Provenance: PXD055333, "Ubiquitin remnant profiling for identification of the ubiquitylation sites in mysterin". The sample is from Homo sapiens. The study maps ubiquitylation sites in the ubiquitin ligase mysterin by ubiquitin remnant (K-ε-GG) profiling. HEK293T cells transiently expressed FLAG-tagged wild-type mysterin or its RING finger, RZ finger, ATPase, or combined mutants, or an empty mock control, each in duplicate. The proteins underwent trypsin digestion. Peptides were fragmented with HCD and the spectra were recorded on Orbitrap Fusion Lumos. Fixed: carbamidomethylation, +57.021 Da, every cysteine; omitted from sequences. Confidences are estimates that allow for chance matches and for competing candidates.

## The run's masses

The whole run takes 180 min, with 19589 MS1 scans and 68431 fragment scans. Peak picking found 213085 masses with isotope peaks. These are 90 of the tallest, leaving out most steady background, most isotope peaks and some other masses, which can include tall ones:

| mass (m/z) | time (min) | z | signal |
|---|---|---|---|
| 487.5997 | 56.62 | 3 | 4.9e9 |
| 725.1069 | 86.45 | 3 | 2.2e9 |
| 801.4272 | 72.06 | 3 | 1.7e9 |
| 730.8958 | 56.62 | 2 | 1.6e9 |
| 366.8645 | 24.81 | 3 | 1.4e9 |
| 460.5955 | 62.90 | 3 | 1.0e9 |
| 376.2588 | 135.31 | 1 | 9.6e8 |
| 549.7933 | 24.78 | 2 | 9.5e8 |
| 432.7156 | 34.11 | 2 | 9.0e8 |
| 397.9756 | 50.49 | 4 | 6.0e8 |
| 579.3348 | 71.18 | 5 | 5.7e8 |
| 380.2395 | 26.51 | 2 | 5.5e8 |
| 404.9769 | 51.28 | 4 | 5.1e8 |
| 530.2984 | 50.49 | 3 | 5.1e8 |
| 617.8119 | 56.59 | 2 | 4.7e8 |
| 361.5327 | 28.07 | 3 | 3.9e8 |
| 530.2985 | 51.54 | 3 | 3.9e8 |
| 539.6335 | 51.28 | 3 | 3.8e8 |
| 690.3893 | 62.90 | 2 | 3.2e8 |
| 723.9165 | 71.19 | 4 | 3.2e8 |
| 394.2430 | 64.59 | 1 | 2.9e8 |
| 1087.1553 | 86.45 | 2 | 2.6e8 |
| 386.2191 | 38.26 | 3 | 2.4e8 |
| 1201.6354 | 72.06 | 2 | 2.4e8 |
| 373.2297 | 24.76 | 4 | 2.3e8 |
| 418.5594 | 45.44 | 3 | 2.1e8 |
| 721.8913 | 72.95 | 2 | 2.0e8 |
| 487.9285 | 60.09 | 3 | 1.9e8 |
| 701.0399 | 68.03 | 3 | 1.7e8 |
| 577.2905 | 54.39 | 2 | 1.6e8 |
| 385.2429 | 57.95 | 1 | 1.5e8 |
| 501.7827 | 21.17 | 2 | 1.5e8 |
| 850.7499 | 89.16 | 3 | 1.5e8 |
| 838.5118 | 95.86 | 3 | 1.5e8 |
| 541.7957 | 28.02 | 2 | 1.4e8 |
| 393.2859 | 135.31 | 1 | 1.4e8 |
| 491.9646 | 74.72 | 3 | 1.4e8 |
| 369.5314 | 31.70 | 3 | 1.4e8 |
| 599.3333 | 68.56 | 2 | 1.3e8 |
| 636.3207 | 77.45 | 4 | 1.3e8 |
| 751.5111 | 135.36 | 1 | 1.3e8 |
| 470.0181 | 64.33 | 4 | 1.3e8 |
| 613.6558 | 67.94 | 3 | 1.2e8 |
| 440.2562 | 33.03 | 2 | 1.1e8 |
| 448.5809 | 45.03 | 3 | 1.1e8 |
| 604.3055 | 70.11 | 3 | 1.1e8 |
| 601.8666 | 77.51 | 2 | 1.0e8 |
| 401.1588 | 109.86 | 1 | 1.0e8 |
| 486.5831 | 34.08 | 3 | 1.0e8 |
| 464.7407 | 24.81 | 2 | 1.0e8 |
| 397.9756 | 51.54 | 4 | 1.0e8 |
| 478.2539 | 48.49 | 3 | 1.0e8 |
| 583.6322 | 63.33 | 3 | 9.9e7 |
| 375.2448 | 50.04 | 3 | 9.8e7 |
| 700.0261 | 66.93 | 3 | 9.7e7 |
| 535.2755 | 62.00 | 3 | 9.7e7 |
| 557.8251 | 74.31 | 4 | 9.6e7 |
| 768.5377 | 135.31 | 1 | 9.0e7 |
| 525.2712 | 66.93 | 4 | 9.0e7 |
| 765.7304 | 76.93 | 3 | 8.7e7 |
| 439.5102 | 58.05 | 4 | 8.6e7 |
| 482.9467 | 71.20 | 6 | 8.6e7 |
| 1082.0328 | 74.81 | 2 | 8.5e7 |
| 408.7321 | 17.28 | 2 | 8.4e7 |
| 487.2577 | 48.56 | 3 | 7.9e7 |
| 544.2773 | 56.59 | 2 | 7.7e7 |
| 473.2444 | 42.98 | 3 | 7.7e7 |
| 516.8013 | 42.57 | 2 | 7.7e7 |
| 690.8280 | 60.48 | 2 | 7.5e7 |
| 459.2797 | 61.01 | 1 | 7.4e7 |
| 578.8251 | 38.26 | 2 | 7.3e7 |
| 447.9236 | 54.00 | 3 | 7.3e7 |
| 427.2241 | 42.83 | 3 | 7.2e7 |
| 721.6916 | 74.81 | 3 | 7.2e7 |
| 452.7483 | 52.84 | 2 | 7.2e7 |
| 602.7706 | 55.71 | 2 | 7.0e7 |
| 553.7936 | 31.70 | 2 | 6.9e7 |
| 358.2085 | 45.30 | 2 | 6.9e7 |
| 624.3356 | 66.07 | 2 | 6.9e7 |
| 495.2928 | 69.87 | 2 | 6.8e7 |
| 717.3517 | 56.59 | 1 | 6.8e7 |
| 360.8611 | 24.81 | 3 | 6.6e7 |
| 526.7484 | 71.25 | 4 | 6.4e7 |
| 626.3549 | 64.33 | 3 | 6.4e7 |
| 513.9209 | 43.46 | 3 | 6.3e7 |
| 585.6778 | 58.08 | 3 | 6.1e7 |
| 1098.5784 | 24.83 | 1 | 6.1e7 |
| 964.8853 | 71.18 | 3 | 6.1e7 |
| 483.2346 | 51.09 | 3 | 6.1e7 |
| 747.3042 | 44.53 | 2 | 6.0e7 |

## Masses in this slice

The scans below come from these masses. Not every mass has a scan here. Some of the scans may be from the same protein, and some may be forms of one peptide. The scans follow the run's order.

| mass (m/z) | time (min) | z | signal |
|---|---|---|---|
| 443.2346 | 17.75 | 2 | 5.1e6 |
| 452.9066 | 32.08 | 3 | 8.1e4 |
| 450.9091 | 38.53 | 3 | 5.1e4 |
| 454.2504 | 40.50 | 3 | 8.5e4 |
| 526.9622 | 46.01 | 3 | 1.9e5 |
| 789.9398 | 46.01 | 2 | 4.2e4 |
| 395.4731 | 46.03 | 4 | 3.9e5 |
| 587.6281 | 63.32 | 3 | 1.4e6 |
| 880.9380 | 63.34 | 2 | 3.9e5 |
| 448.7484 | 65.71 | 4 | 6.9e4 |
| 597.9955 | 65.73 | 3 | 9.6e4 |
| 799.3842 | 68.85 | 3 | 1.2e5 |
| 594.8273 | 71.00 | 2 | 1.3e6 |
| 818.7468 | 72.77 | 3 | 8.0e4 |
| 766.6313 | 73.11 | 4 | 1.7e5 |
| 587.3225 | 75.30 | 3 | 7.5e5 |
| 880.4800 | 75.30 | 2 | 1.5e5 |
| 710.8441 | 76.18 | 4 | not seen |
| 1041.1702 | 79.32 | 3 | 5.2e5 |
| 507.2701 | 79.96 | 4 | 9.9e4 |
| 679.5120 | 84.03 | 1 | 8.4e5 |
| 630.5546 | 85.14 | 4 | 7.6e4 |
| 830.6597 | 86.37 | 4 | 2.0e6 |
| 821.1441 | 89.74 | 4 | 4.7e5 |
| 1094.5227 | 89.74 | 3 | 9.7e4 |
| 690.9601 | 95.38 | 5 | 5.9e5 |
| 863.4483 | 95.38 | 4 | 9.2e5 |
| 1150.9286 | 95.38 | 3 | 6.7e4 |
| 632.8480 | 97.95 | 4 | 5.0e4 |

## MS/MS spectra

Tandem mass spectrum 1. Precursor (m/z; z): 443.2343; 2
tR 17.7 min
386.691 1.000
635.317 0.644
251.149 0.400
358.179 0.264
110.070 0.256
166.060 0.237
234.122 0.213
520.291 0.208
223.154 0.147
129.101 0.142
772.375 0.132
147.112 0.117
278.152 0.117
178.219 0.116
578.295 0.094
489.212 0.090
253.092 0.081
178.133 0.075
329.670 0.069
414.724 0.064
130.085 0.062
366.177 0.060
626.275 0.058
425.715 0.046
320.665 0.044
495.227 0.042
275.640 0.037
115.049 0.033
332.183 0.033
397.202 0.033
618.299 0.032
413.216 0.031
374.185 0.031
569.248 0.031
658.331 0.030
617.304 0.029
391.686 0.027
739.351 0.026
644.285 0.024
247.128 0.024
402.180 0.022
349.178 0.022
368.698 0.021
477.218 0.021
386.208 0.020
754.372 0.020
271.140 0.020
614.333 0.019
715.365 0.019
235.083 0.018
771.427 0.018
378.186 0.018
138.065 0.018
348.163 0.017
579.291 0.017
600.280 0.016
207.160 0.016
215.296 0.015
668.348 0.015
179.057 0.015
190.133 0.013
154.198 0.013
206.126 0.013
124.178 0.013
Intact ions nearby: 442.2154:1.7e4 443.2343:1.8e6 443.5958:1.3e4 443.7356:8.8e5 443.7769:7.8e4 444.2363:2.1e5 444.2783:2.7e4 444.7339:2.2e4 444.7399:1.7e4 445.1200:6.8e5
Assigned peaks: no assignments
What it could be: not identified

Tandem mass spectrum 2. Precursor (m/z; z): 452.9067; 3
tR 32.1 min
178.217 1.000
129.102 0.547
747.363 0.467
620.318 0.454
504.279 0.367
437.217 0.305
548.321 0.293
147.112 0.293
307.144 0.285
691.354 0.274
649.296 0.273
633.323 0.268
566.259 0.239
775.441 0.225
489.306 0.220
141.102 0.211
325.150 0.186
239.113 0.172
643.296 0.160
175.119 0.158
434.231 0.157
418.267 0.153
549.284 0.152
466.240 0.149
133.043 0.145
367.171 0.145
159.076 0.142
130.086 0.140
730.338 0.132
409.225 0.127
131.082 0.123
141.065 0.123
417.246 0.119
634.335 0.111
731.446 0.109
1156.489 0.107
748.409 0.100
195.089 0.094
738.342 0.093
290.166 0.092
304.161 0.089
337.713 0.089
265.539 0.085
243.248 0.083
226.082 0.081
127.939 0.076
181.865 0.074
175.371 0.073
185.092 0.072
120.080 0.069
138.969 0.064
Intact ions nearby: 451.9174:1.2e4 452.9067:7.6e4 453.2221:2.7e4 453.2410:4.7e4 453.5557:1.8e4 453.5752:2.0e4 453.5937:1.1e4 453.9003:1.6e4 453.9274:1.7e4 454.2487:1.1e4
Assigned peaks: [(147.112, "y1 +K"), (418.267, "y4 +SAL"), (489.306, "y5 +A"), (731.446, "y6 +K[+114.0429]"), (239.113, "b2 +HT"), (367.171, "b3 +Q"), (466.240, "b4 +V"), (129.102, "y1-H2O"), (130.086, "y1-NH3"), (133.043, "Imm-C(cam)")]
What it could be:
#1 HTQVCK[+114.0429]ASALK: very likely, 90%
Source protein: DALR anticodon-binding domain-containing protein 3 (DALRD3, Q5D0E6)

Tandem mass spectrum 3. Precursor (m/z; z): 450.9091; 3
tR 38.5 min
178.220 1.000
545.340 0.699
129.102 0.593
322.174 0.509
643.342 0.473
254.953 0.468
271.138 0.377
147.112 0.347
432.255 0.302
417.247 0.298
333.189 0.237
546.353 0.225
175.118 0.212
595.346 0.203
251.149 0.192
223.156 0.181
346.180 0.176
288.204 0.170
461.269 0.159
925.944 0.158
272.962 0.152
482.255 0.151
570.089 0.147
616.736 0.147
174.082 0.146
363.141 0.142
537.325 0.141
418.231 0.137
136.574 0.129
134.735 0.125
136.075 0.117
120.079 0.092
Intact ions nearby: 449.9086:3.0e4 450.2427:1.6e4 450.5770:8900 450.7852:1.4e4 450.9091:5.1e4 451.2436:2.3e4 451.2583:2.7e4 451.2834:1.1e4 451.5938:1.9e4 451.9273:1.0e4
Assigned peaks: [(175.118, "y1 +R"), (288.204, "y2 +L"), (417.247, "y3 +E"), (643.342, "y5 +PE"), (322.174, "y5^2"), (251.149, "b2 +HI"), (346.180, "b5-NH3^2"), (223.156, "a2")]
What it could be:
#1 HIK[+114.0429]TNPEELR: near certain, 99%
Source protein: TELO2-interacting protein 1 homolog (TTI1, O43156)

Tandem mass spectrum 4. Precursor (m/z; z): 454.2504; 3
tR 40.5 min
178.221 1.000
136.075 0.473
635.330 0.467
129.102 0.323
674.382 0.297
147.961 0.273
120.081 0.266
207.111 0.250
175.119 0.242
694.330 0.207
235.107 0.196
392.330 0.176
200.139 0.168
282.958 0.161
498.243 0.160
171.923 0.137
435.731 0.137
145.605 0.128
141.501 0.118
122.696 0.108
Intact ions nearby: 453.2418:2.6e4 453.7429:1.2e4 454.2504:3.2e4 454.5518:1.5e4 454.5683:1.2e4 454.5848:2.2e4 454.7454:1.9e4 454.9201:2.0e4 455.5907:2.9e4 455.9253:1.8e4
Assigned peaks: no assignments
What it could be: unassigned

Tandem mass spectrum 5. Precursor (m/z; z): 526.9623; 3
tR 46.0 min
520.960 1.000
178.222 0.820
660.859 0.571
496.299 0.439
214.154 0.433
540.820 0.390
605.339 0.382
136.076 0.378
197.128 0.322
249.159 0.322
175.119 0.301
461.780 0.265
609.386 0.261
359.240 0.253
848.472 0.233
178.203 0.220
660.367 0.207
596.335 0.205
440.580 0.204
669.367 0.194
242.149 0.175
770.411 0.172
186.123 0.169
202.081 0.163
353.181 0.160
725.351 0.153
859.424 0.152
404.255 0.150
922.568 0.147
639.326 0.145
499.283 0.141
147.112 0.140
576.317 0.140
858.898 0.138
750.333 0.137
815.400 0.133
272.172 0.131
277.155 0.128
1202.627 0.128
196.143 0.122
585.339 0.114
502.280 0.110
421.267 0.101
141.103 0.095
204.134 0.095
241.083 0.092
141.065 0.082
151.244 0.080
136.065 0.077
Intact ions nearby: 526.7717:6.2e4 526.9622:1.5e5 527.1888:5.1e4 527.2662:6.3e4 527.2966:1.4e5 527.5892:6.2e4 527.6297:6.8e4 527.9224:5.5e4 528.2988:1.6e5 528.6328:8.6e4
Assigned peaks: [(175.119, "y1 +R"), (359.240, "y3 +AL"), (496.299, "y4 +H"), (609.386, "y5 +L"), (922.568, "y7 +AK[+114.0429]"), (461.780, "y7^2"), (540.820, "y9^2 +SA"), (605.339, "y10^2 +E"), (669.367, "y11^2 +Q"), (242.149, "b2 +QL"), (596.335, "y10-H2O^2"), (660.367, "y11-H2O^2"), (660.859, "y11-NH3^2"), (353.181, "b3-NH3"), (1202.627, "b10-H2O"), (214.154, "a2"), (520.960, "p-H2O^3")]
What it could be:
#1 QLQESAAK[+114.0429]LHALR: near certain, 99%
Source protein: HAUS augmin-like complex subunit 7 (HAUS7, Q99871)

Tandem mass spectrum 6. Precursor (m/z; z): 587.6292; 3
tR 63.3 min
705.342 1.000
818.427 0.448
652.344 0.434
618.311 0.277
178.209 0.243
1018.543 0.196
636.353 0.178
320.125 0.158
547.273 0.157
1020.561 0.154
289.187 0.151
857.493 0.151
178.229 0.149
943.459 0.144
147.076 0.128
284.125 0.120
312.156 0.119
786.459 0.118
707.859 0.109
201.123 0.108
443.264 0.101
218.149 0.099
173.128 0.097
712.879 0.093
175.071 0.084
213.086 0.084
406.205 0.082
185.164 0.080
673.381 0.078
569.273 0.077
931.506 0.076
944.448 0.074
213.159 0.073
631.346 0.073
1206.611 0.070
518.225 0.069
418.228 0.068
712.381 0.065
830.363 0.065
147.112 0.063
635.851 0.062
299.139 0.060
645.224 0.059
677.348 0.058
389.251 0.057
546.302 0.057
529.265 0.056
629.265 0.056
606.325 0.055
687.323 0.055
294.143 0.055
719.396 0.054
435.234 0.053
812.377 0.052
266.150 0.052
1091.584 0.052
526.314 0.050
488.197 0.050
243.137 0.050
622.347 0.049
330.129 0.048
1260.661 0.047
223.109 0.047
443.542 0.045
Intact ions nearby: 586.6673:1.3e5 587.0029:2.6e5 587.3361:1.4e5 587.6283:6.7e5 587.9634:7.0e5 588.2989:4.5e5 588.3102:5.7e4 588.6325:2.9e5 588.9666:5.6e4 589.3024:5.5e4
Assigned peaks: [(147.112, "y1 +K"), (218.149, "y2 +A"), (289.187, "y3 +A"), (418.228, "y4 +E"), (547.273, "y5 +E"), (618.311, "y6 +A"), (705.342, "y7 +S"), (818.427, "y8 +L"), (931.506, "y9 +L"), (1018.543, "y10 +S"), (1260.661, "y11 +K[+114.0429]"), (712.381, "y12^2 +Y"), (175.071, "b2 +SS"), (830.363, "b6"), (943.459, "b7 +L"), (201.123, "y2-NH3"), (529.265, "y5-H2O"), (687.323, "y7-H2O"), (320.125, "b3-H2O"), (147.076, "a2"), (330.129, "internal-AEE"), (443.264, "internal-K[+114.0429]SL"), (569.273, "internal-YYK[+114.0429]"), (606.325, "internal-YK[+114.0429]SL"), (712.879, "y12^2 isotope")]
What it could be:
#1 SSYYK[+114.0429]SLLSAEEAAK: near certain, 99%
Source protein: Staphylococcal nuclease domain-containing protein 1 (SND1, Q7KZF4)

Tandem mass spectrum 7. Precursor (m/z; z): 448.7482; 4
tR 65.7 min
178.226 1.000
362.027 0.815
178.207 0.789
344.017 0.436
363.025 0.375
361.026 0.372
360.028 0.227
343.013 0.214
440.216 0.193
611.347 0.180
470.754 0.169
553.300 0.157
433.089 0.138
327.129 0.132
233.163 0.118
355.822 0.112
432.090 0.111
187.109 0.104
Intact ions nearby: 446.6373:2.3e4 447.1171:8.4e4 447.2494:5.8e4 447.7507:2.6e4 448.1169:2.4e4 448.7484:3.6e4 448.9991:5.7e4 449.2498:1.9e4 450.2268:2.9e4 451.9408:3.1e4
Assigned peaks: [(470.754, "y7^2"), (327.129, "b3 +DPN"), (440.216, "b4 +L"), (553.300, "b5 +L"), (611.347, "y10-H2O^2")]
What it could be:
#1 DPNLLLSVSK[+114.0429]DHALR: very likely, 90%
Source protein: Polycomb protein EED (EED, O75530)

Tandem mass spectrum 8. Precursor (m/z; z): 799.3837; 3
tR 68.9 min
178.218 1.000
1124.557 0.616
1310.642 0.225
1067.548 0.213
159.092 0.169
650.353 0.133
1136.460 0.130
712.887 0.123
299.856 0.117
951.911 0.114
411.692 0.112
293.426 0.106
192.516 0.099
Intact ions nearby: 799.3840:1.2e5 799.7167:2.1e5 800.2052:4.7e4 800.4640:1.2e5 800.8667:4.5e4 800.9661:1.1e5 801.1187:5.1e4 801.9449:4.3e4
Assigned peaks: [(650.353, "y6"), (1067.548, "y11"), (1124.557, "y12 +G"), (1310.642, "y13 +W"), (159.092, "Imm-W")]
What it could be:
#1 K[+114.0429]QQGEQICWGGSSSVMSLATK: toss-up, 60%
#2 something else: toss-up, 40%
Source protein: HAUS augmin-like complex subunit 7 (HAUS7, Q99871), if the peptide is right

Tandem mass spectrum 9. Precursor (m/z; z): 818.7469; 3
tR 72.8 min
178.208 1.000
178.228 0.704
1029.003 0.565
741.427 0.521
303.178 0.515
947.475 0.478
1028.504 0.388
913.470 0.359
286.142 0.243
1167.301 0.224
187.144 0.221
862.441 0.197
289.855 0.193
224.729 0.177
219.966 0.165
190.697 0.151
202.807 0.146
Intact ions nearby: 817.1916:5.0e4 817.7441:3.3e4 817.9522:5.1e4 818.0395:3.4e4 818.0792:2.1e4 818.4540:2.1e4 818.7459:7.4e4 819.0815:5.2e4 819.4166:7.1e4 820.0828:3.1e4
Assigned peaks: [(303.178, "y2 +QR"), (741.427, "y6"), (913.470, "y8 +GD"), (1028.504, "y17^2"), (286.142, "b3 +SPT"), (1029.003, "y17^2 isotope")]
What it could be:
#1 SPTLYGISHDDLK[+114.0429]GDPLLDQR: very likely, 90%
Source protein: U5 small nuclear ribonucleoprotein 200 kDa helicase (SNRNP200, O75643)

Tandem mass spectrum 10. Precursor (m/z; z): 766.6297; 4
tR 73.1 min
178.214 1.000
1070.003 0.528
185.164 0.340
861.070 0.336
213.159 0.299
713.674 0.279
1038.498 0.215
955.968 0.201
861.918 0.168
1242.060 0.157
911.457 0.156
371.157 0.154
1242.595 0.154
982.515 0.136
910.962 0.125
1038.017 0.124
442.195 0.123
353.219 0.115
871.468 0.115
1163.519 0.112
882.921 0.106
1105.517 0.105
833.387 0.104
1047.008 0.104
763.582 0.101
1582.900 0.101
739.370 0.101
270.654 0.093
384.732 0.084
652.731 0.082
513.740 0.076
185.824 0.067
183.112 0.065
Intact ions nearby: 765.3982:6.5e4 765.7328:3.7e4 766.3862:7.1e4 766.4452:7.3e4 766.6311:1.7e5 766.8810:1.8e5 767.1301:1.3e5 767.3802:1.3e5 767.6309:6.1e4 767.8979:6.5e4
Assigned peaks: [(739.370, "y6"), (955.968, "y15^2"), (1070.003, "y17^2 +PM"), (713.674, "y17^3"), (1105.517, "y18^2 +A"), (1242.060, "y21^2 +SAD"), (213.159, "b2 +VI"), (185.164, "a2"), (371.157, "internal-PSAD"), (442.195, "internal-PSADA")]
What it could be:
#1 VIISAPSADAPMFVM[+15.9949]GVNHEK[+114.0429]YDNSLK: toss-up, 45%
#2 VIISAPSADAPM[+15.9949]FVMGVNHEK[+114.0429]YDNSLK: long shot, 10%
#3 something else: toss-up, 45%
The doubt is over which residue is modified.
Source protein: Glyceraldehyde-3-phosphate dehydrogenase (GAPDH, P04406), if the peptide is right

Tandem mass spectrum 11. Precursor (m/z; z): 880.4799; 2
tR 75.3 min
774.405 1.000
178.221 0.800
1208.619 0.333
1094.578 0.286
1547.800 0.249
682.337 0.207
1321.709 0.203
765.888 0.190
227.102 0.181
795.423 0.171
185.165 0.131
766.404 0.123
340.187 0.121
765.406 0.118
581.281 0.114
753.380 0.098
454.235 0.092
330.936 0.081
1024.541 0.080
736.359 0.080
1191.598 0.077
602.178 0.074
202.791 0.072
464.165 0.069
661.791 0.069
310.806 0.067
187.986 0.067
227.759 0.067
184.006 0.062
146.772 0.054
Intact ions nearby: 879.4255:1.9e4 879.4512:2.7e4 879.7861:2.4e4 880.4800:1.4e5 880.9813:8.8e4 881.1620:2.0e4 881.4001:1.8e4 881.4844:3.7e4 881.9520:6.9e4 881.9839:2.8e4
Assigned peaks: [(581.281, "y5"), (682.337, "y6 +T"), (795.423, "y7 +L"), (1094.578, "y9 +GK[+114.0429]"), (1208.619, "y10 +N"), (1321.709, "y11 +L"), (1547.800, "y13 +PE"), (774.405, "y13^2"), (1191.598, "y10-NH3"), (765.406, "y13-H2O^2"), (765.888, "y13-NH3^2"), (185.165, "a2"), (227.102, "internal-PE"), (340.187, "internal-IPE")]
What it could be:
#1 VIPELNGK[+114.0429]LTGMAFR: near certain, 99%
Source protein: Glyceraldehyde-3-phosphate dehydrogenase (GAPDH, P04406)

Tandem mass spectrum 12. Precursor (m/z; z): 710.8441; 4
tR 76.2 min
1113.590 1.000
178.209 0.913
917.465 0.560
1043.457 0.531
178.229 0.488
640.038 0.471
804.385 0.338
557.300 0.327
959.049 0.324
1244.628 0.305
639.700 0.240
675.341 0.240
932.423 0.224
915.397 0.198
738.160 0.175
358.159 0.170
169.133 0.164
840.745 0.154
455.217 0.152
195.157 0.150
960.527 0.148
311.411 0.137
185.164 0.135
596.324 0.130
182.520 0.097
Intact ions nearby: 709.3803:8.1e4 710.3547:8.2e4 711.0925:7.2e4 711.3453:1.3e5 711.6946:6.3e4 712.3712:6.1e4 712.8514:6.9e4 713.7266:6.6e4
Assigned peaks: [(675.341, "y4"), (804.385, "y5 +E"), (917.465, "y6 +L"), (1113.590, "y8 +PV"), (557.300, "y8^2"), (1244.628, "y9 +M"), (915.397, "b7"), (1043.457, "b8 +Q"), (358.159, "internal-VEE"), (455.217, "internal-PVEE")]
What it could be:
#1 VWAHYEEQPVEEVMPVLEEK[+114.0429]ER: very likely, 90%
Source protein: Staphylococcal nuclease domain-containing protein 1 (SND1, Q7KZF4)

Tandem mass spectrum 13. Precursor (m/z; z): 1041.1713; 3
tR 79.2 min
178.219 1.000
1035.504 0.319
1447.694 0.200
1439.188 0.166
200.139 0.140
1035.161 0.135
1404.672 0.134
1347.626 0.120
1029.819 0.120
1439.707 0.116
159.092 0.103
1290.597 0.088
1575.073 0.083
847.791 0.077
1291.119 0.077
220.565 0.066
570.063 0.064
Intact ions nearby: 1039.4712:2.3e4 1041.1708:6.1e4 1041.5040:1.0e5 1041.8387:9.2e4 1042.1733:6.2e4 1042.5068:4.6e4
Assigned peaks: no assignments
What it could be: no confident match

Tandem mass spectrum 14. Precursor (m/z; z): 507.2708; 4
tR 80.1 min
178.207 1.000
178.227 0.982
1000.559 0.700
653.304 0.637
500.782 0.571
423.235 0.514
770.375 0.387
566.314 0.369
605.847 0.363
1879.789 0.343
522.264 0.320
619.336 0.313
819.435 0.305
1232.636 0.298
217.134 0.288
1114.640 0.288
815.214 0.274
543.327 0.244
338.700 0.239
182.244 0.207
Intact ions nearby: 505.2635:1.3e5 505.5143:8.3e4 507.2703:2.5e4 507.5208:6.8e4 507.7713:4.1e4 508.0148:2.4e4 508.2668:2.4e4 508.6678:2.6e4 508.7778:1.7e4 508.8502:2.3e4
Assigned peaks: [(522.264, "y4"), (653.304, "y5 +M"), (1000.559, "b7"), (500.782, "b7^2"), (605.847, "b9^2 +IP")]
What it could be:
#1 K[+114.0429]LRPLYDIPYMFEAR: very likely, 90%
Source protein: Staphylococcal nuclease domain-containing protein 1 (SND1, Q7KZF4)

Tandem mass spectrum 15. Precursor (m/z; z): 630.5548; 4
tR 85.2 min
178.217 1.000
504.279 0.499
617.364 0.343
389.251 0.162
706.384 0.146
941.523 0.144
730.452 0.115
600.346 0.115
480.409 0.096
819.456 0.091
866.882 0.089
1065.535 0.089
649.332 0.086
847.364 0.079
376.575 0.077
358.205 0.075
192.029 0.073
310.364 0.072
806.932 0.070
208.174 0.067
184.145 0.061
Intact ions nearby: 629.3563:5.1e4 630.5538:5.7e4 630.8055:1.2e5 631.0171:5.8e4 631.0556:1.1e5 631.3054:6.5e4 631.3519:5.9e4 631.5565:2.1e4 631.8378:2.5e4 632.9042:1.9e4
Assigned peaks: [(389.251, "y3 +TIR"), (504.279, "y4 +D"), (617.364, "y5 +L"), (730.452, "y6 +L"), (600.346, "y5-NH3")]
What it could be:
#1 GCACAQK[+114.0429]QLHFMDQLLDTIR: toss-up, 60%
#2 something else: toss-up, 40%
Source protein: HAUS augmin-like complex subunit 7 (HAUS7, Q99871), if the peptide is right

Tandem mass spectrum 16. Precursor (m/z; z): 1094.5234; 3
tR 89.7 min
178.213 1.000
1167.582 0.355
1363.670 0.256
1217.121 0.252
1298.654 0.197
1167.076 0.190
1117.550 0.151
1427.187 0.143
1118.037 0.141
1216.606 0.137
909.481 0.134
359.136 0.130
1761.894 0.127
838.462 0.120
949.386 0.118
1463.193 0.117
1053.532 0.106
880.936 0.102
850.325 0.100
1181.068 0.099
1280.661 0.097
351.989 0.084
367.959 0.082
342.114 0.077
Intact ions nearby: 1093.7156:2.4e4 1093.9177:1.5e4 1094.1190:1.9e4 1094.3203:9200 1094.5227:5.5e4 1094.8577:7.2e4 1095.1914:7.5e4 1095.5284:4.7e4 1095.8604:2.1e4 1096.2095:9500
Assigned peaks: [(838.462, "y9"), (909.481, "y10 +A"), (1280.661, "y12 +EK[+114.0429]"), (880.936, "y16^2"), (1117.550, "y21^2"), (1167.076, "y22^2 +V"), (1216.606, "y23^2 +V"), (359.136, "b3 +WGD"), (850.325, "b8"), (949.386, "b9 +V"), (1167.582, "y22^2 isotope")]
What it could be:
#1 WGDAGAEYVVESTGVFTTMEK[+114.0429]AGAHLQGGAK: very likely, 90%
Source protein: Glyceraldehyde-3-phosphate dehydrogenase (GAPDH, P04406)

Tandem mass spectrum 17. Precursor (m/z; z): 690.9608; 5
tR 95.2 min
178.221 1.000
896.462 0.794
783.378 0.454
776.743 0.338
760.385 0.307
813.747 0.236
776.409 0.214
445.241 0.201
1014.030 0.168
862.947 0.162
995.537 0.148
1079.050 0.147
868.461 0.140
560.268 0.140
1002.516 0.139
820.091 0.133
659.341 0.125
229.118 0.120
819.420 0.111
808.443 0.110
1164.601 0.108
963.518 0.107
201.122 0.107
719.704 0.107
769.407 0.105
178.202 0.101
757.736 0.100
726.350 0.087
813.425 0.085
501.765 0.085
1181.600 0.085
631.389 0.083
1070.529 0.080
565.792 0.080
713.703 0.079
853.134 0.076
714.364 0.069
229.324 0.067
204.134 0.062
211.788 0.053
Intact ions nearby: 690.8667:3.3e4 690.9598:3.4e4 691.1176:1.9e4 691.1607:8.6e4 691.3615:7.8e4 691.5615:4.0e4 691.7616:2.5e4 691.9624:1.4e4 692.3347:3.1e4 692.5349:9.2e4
Assigned peaks: [(204.134, "y2 +GK"), (445.241, "y5 +GPS"), (560.268, "y6 +D"), (659.341, "y7 +V"), (760.385, "y8 +T"), (1002.516, "y9 +K[+114.0429]"), (501.765, "y9^2"), (565.792, "y10^2 +Q"), (862.947, "y16^2"), (1079.050, "y20^2"), (719.704, "y20^3"), (776.409, "y22^3 +GL"), (819.420, "y23^3 +E"), (726.350, "b6"), (783.378, "b7 +G"), (896.462, "b8 +I"), (995.537, "b9 +V"), (1181.600, "b11 +EG"), (1070.529, "y20-NH3^2"), (201.122, "internal-TV"), (229.118, "internal-VE"), (776.743, "y22^3 isotope")]
What it could be:
#1 VIHDNFGIVEGLMTTVHAITATQK[+114.0429]TVDGPSGK: very likely, 90%
Source protein: Glyceraldehyde-3-phosphate dehydrogenase (GAPDH, P04406)

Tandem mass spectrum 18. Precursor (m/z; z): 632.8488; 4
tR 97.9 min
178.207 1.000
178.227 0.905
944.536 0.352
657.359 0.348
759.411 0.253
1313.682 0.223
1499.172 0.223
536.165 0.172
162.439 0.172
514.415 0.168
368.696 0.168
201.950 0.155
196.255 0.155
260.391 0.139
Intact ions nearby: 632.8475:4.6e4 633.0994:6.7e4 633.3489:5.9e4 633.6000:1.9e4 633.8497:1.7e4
Assigned peaks: [(759.411, "y6"), (1313.682, "y11"), (657.359, "y11^2")]
What it could be:
#1 MQLSK[+114.0429]LVTSLPSWALLTNHFK: toss-up, 60%
#2 something else: toss-up, 40%
Source protein: Sal-like protein 2 (SALL2, Q9Y467), if the peptide is right

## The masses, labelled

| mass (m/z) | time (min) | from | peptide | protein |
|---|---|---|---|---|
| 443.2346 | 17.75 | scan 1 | unlabelled | - |
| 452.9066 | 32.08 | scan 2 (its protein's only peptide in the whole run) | HTQVCK[+114.0429]ASALK | DALRD3 (rests on one peptide) |
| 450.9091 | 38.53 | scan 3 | HIK[+114.0429]TNPEELR | TTI1 |
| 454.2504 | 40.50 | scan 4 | unlabelled | - |
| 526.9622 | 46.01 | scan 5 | QLQESAAK[+114.0429]LHALR | HAUS7 |
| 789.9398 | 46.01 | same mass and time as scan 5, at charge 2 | QLQESAAK[+114.0429]LHALR | HAUS7 |
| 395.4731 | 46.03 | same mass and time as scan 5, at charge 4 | QLQESAAK[+114.0429]LHALR | HAUS7 |
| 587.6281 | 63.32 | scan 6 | SSYYK[+114.0429]SLLSAEEAAK | SND1 |
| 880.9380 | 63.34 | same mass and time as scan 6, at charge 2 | SSYYK[+114.0429]SLLSAEEAAK | SND1 |
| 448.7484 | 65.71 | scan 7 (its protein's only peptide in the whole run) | DPNLLLSVSK[+114.0429]DHALR | EED (rests on one peptide) |
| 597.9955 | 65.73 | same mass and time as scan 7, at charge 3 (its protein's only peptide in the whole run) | DPNLLLSVSK[+114.0429]DHALR | EED (rests on one peptide) |
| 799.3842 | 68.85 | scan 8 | K[+114.0429]QQGEQICWGGSSSVMSLATK (uncertain) | HAUS7, if the peptide is right |
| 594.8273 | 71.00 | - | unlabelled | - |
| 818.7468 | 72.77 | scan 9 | SPTLYGISHDDLK[+114.0429]GDPLLDQR | SNRNP200 |
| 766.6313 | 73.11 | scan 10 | VIISAPSADAPMFVM[+15.9949]GVNHEK[+114.0429]YDNSLK (only a guess) | GAPDH, if the peptide is right |
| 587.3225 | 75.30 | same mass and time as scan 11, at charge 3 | VIPELNGK[+114.0429]LTGMAFR | GAPDH |
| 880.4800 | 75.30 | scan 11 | VIPELNGK[+114.0429]LTGMAFR | GAPDH |
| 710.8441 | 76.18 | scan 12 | VWAHYEEQPVEEVMPVLEEK[+114.0429]ER | SND1 |
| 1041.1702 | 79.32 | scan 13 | unlabelled | - |
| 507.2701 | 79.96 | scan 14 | K[+114.0429]LRPLYDIPYMFEAR | SND1 |
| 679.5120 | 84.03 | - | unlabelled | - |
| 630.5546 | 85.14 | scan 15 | GCACAQK[+114.0429]QLHFMDQLLDTIR (uncertain) | HAUS7, if the peptide is right |
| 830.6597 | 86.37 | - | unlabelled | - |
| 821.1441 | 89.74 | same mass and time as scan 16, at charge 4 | WGDAGAEYVVESTGVFTTMEK[+114.0429]AGAHLQGGAK | GAPDH |
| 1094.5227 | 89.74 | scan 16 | WGDAGAEYVVESTGVFTTMEK[+114.0429]AGAHLQGGAK | GAPDH |
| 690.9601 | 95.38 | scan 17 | VIHDNFGIVEGLMTTVHAITATQK[+114.0429]TVDGPSGK | GAPDH |
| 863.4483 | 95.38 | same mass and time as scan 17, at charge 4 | VIHDNFGIVEGLMTTVHAITATQK[+114.0429]TVDGPSGK | GAPDH |
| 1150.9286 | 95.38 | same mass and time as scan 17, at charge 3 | VIHDNFGIVEGLMTTVHAITATQK[+114.0429]TVDGPSGK | GAPDH |
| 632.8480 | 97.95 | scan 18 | MQLSK[+114.0429]LVTSLPSWALLTNHFK (uncertain) | SALL2, if the peptide is right |

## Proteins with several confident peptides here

- Scans 6, 12 and 14: 3 peptides of Staphylococcal nuclease domain-containing protein 1 (SND1, Q7KZF4). These scans cover residues 389-403, 637-651 and 657-678 of its 910 residues.
- Scans 11, 16 and 17: 3 peptides of Glyceraldehyde-3-phosphate dehydrogenase (GAPDH, P04406). These scans cover residues 87-117, 163-194 and 220-234 of its 335 residues. Scan 10 may belong here too.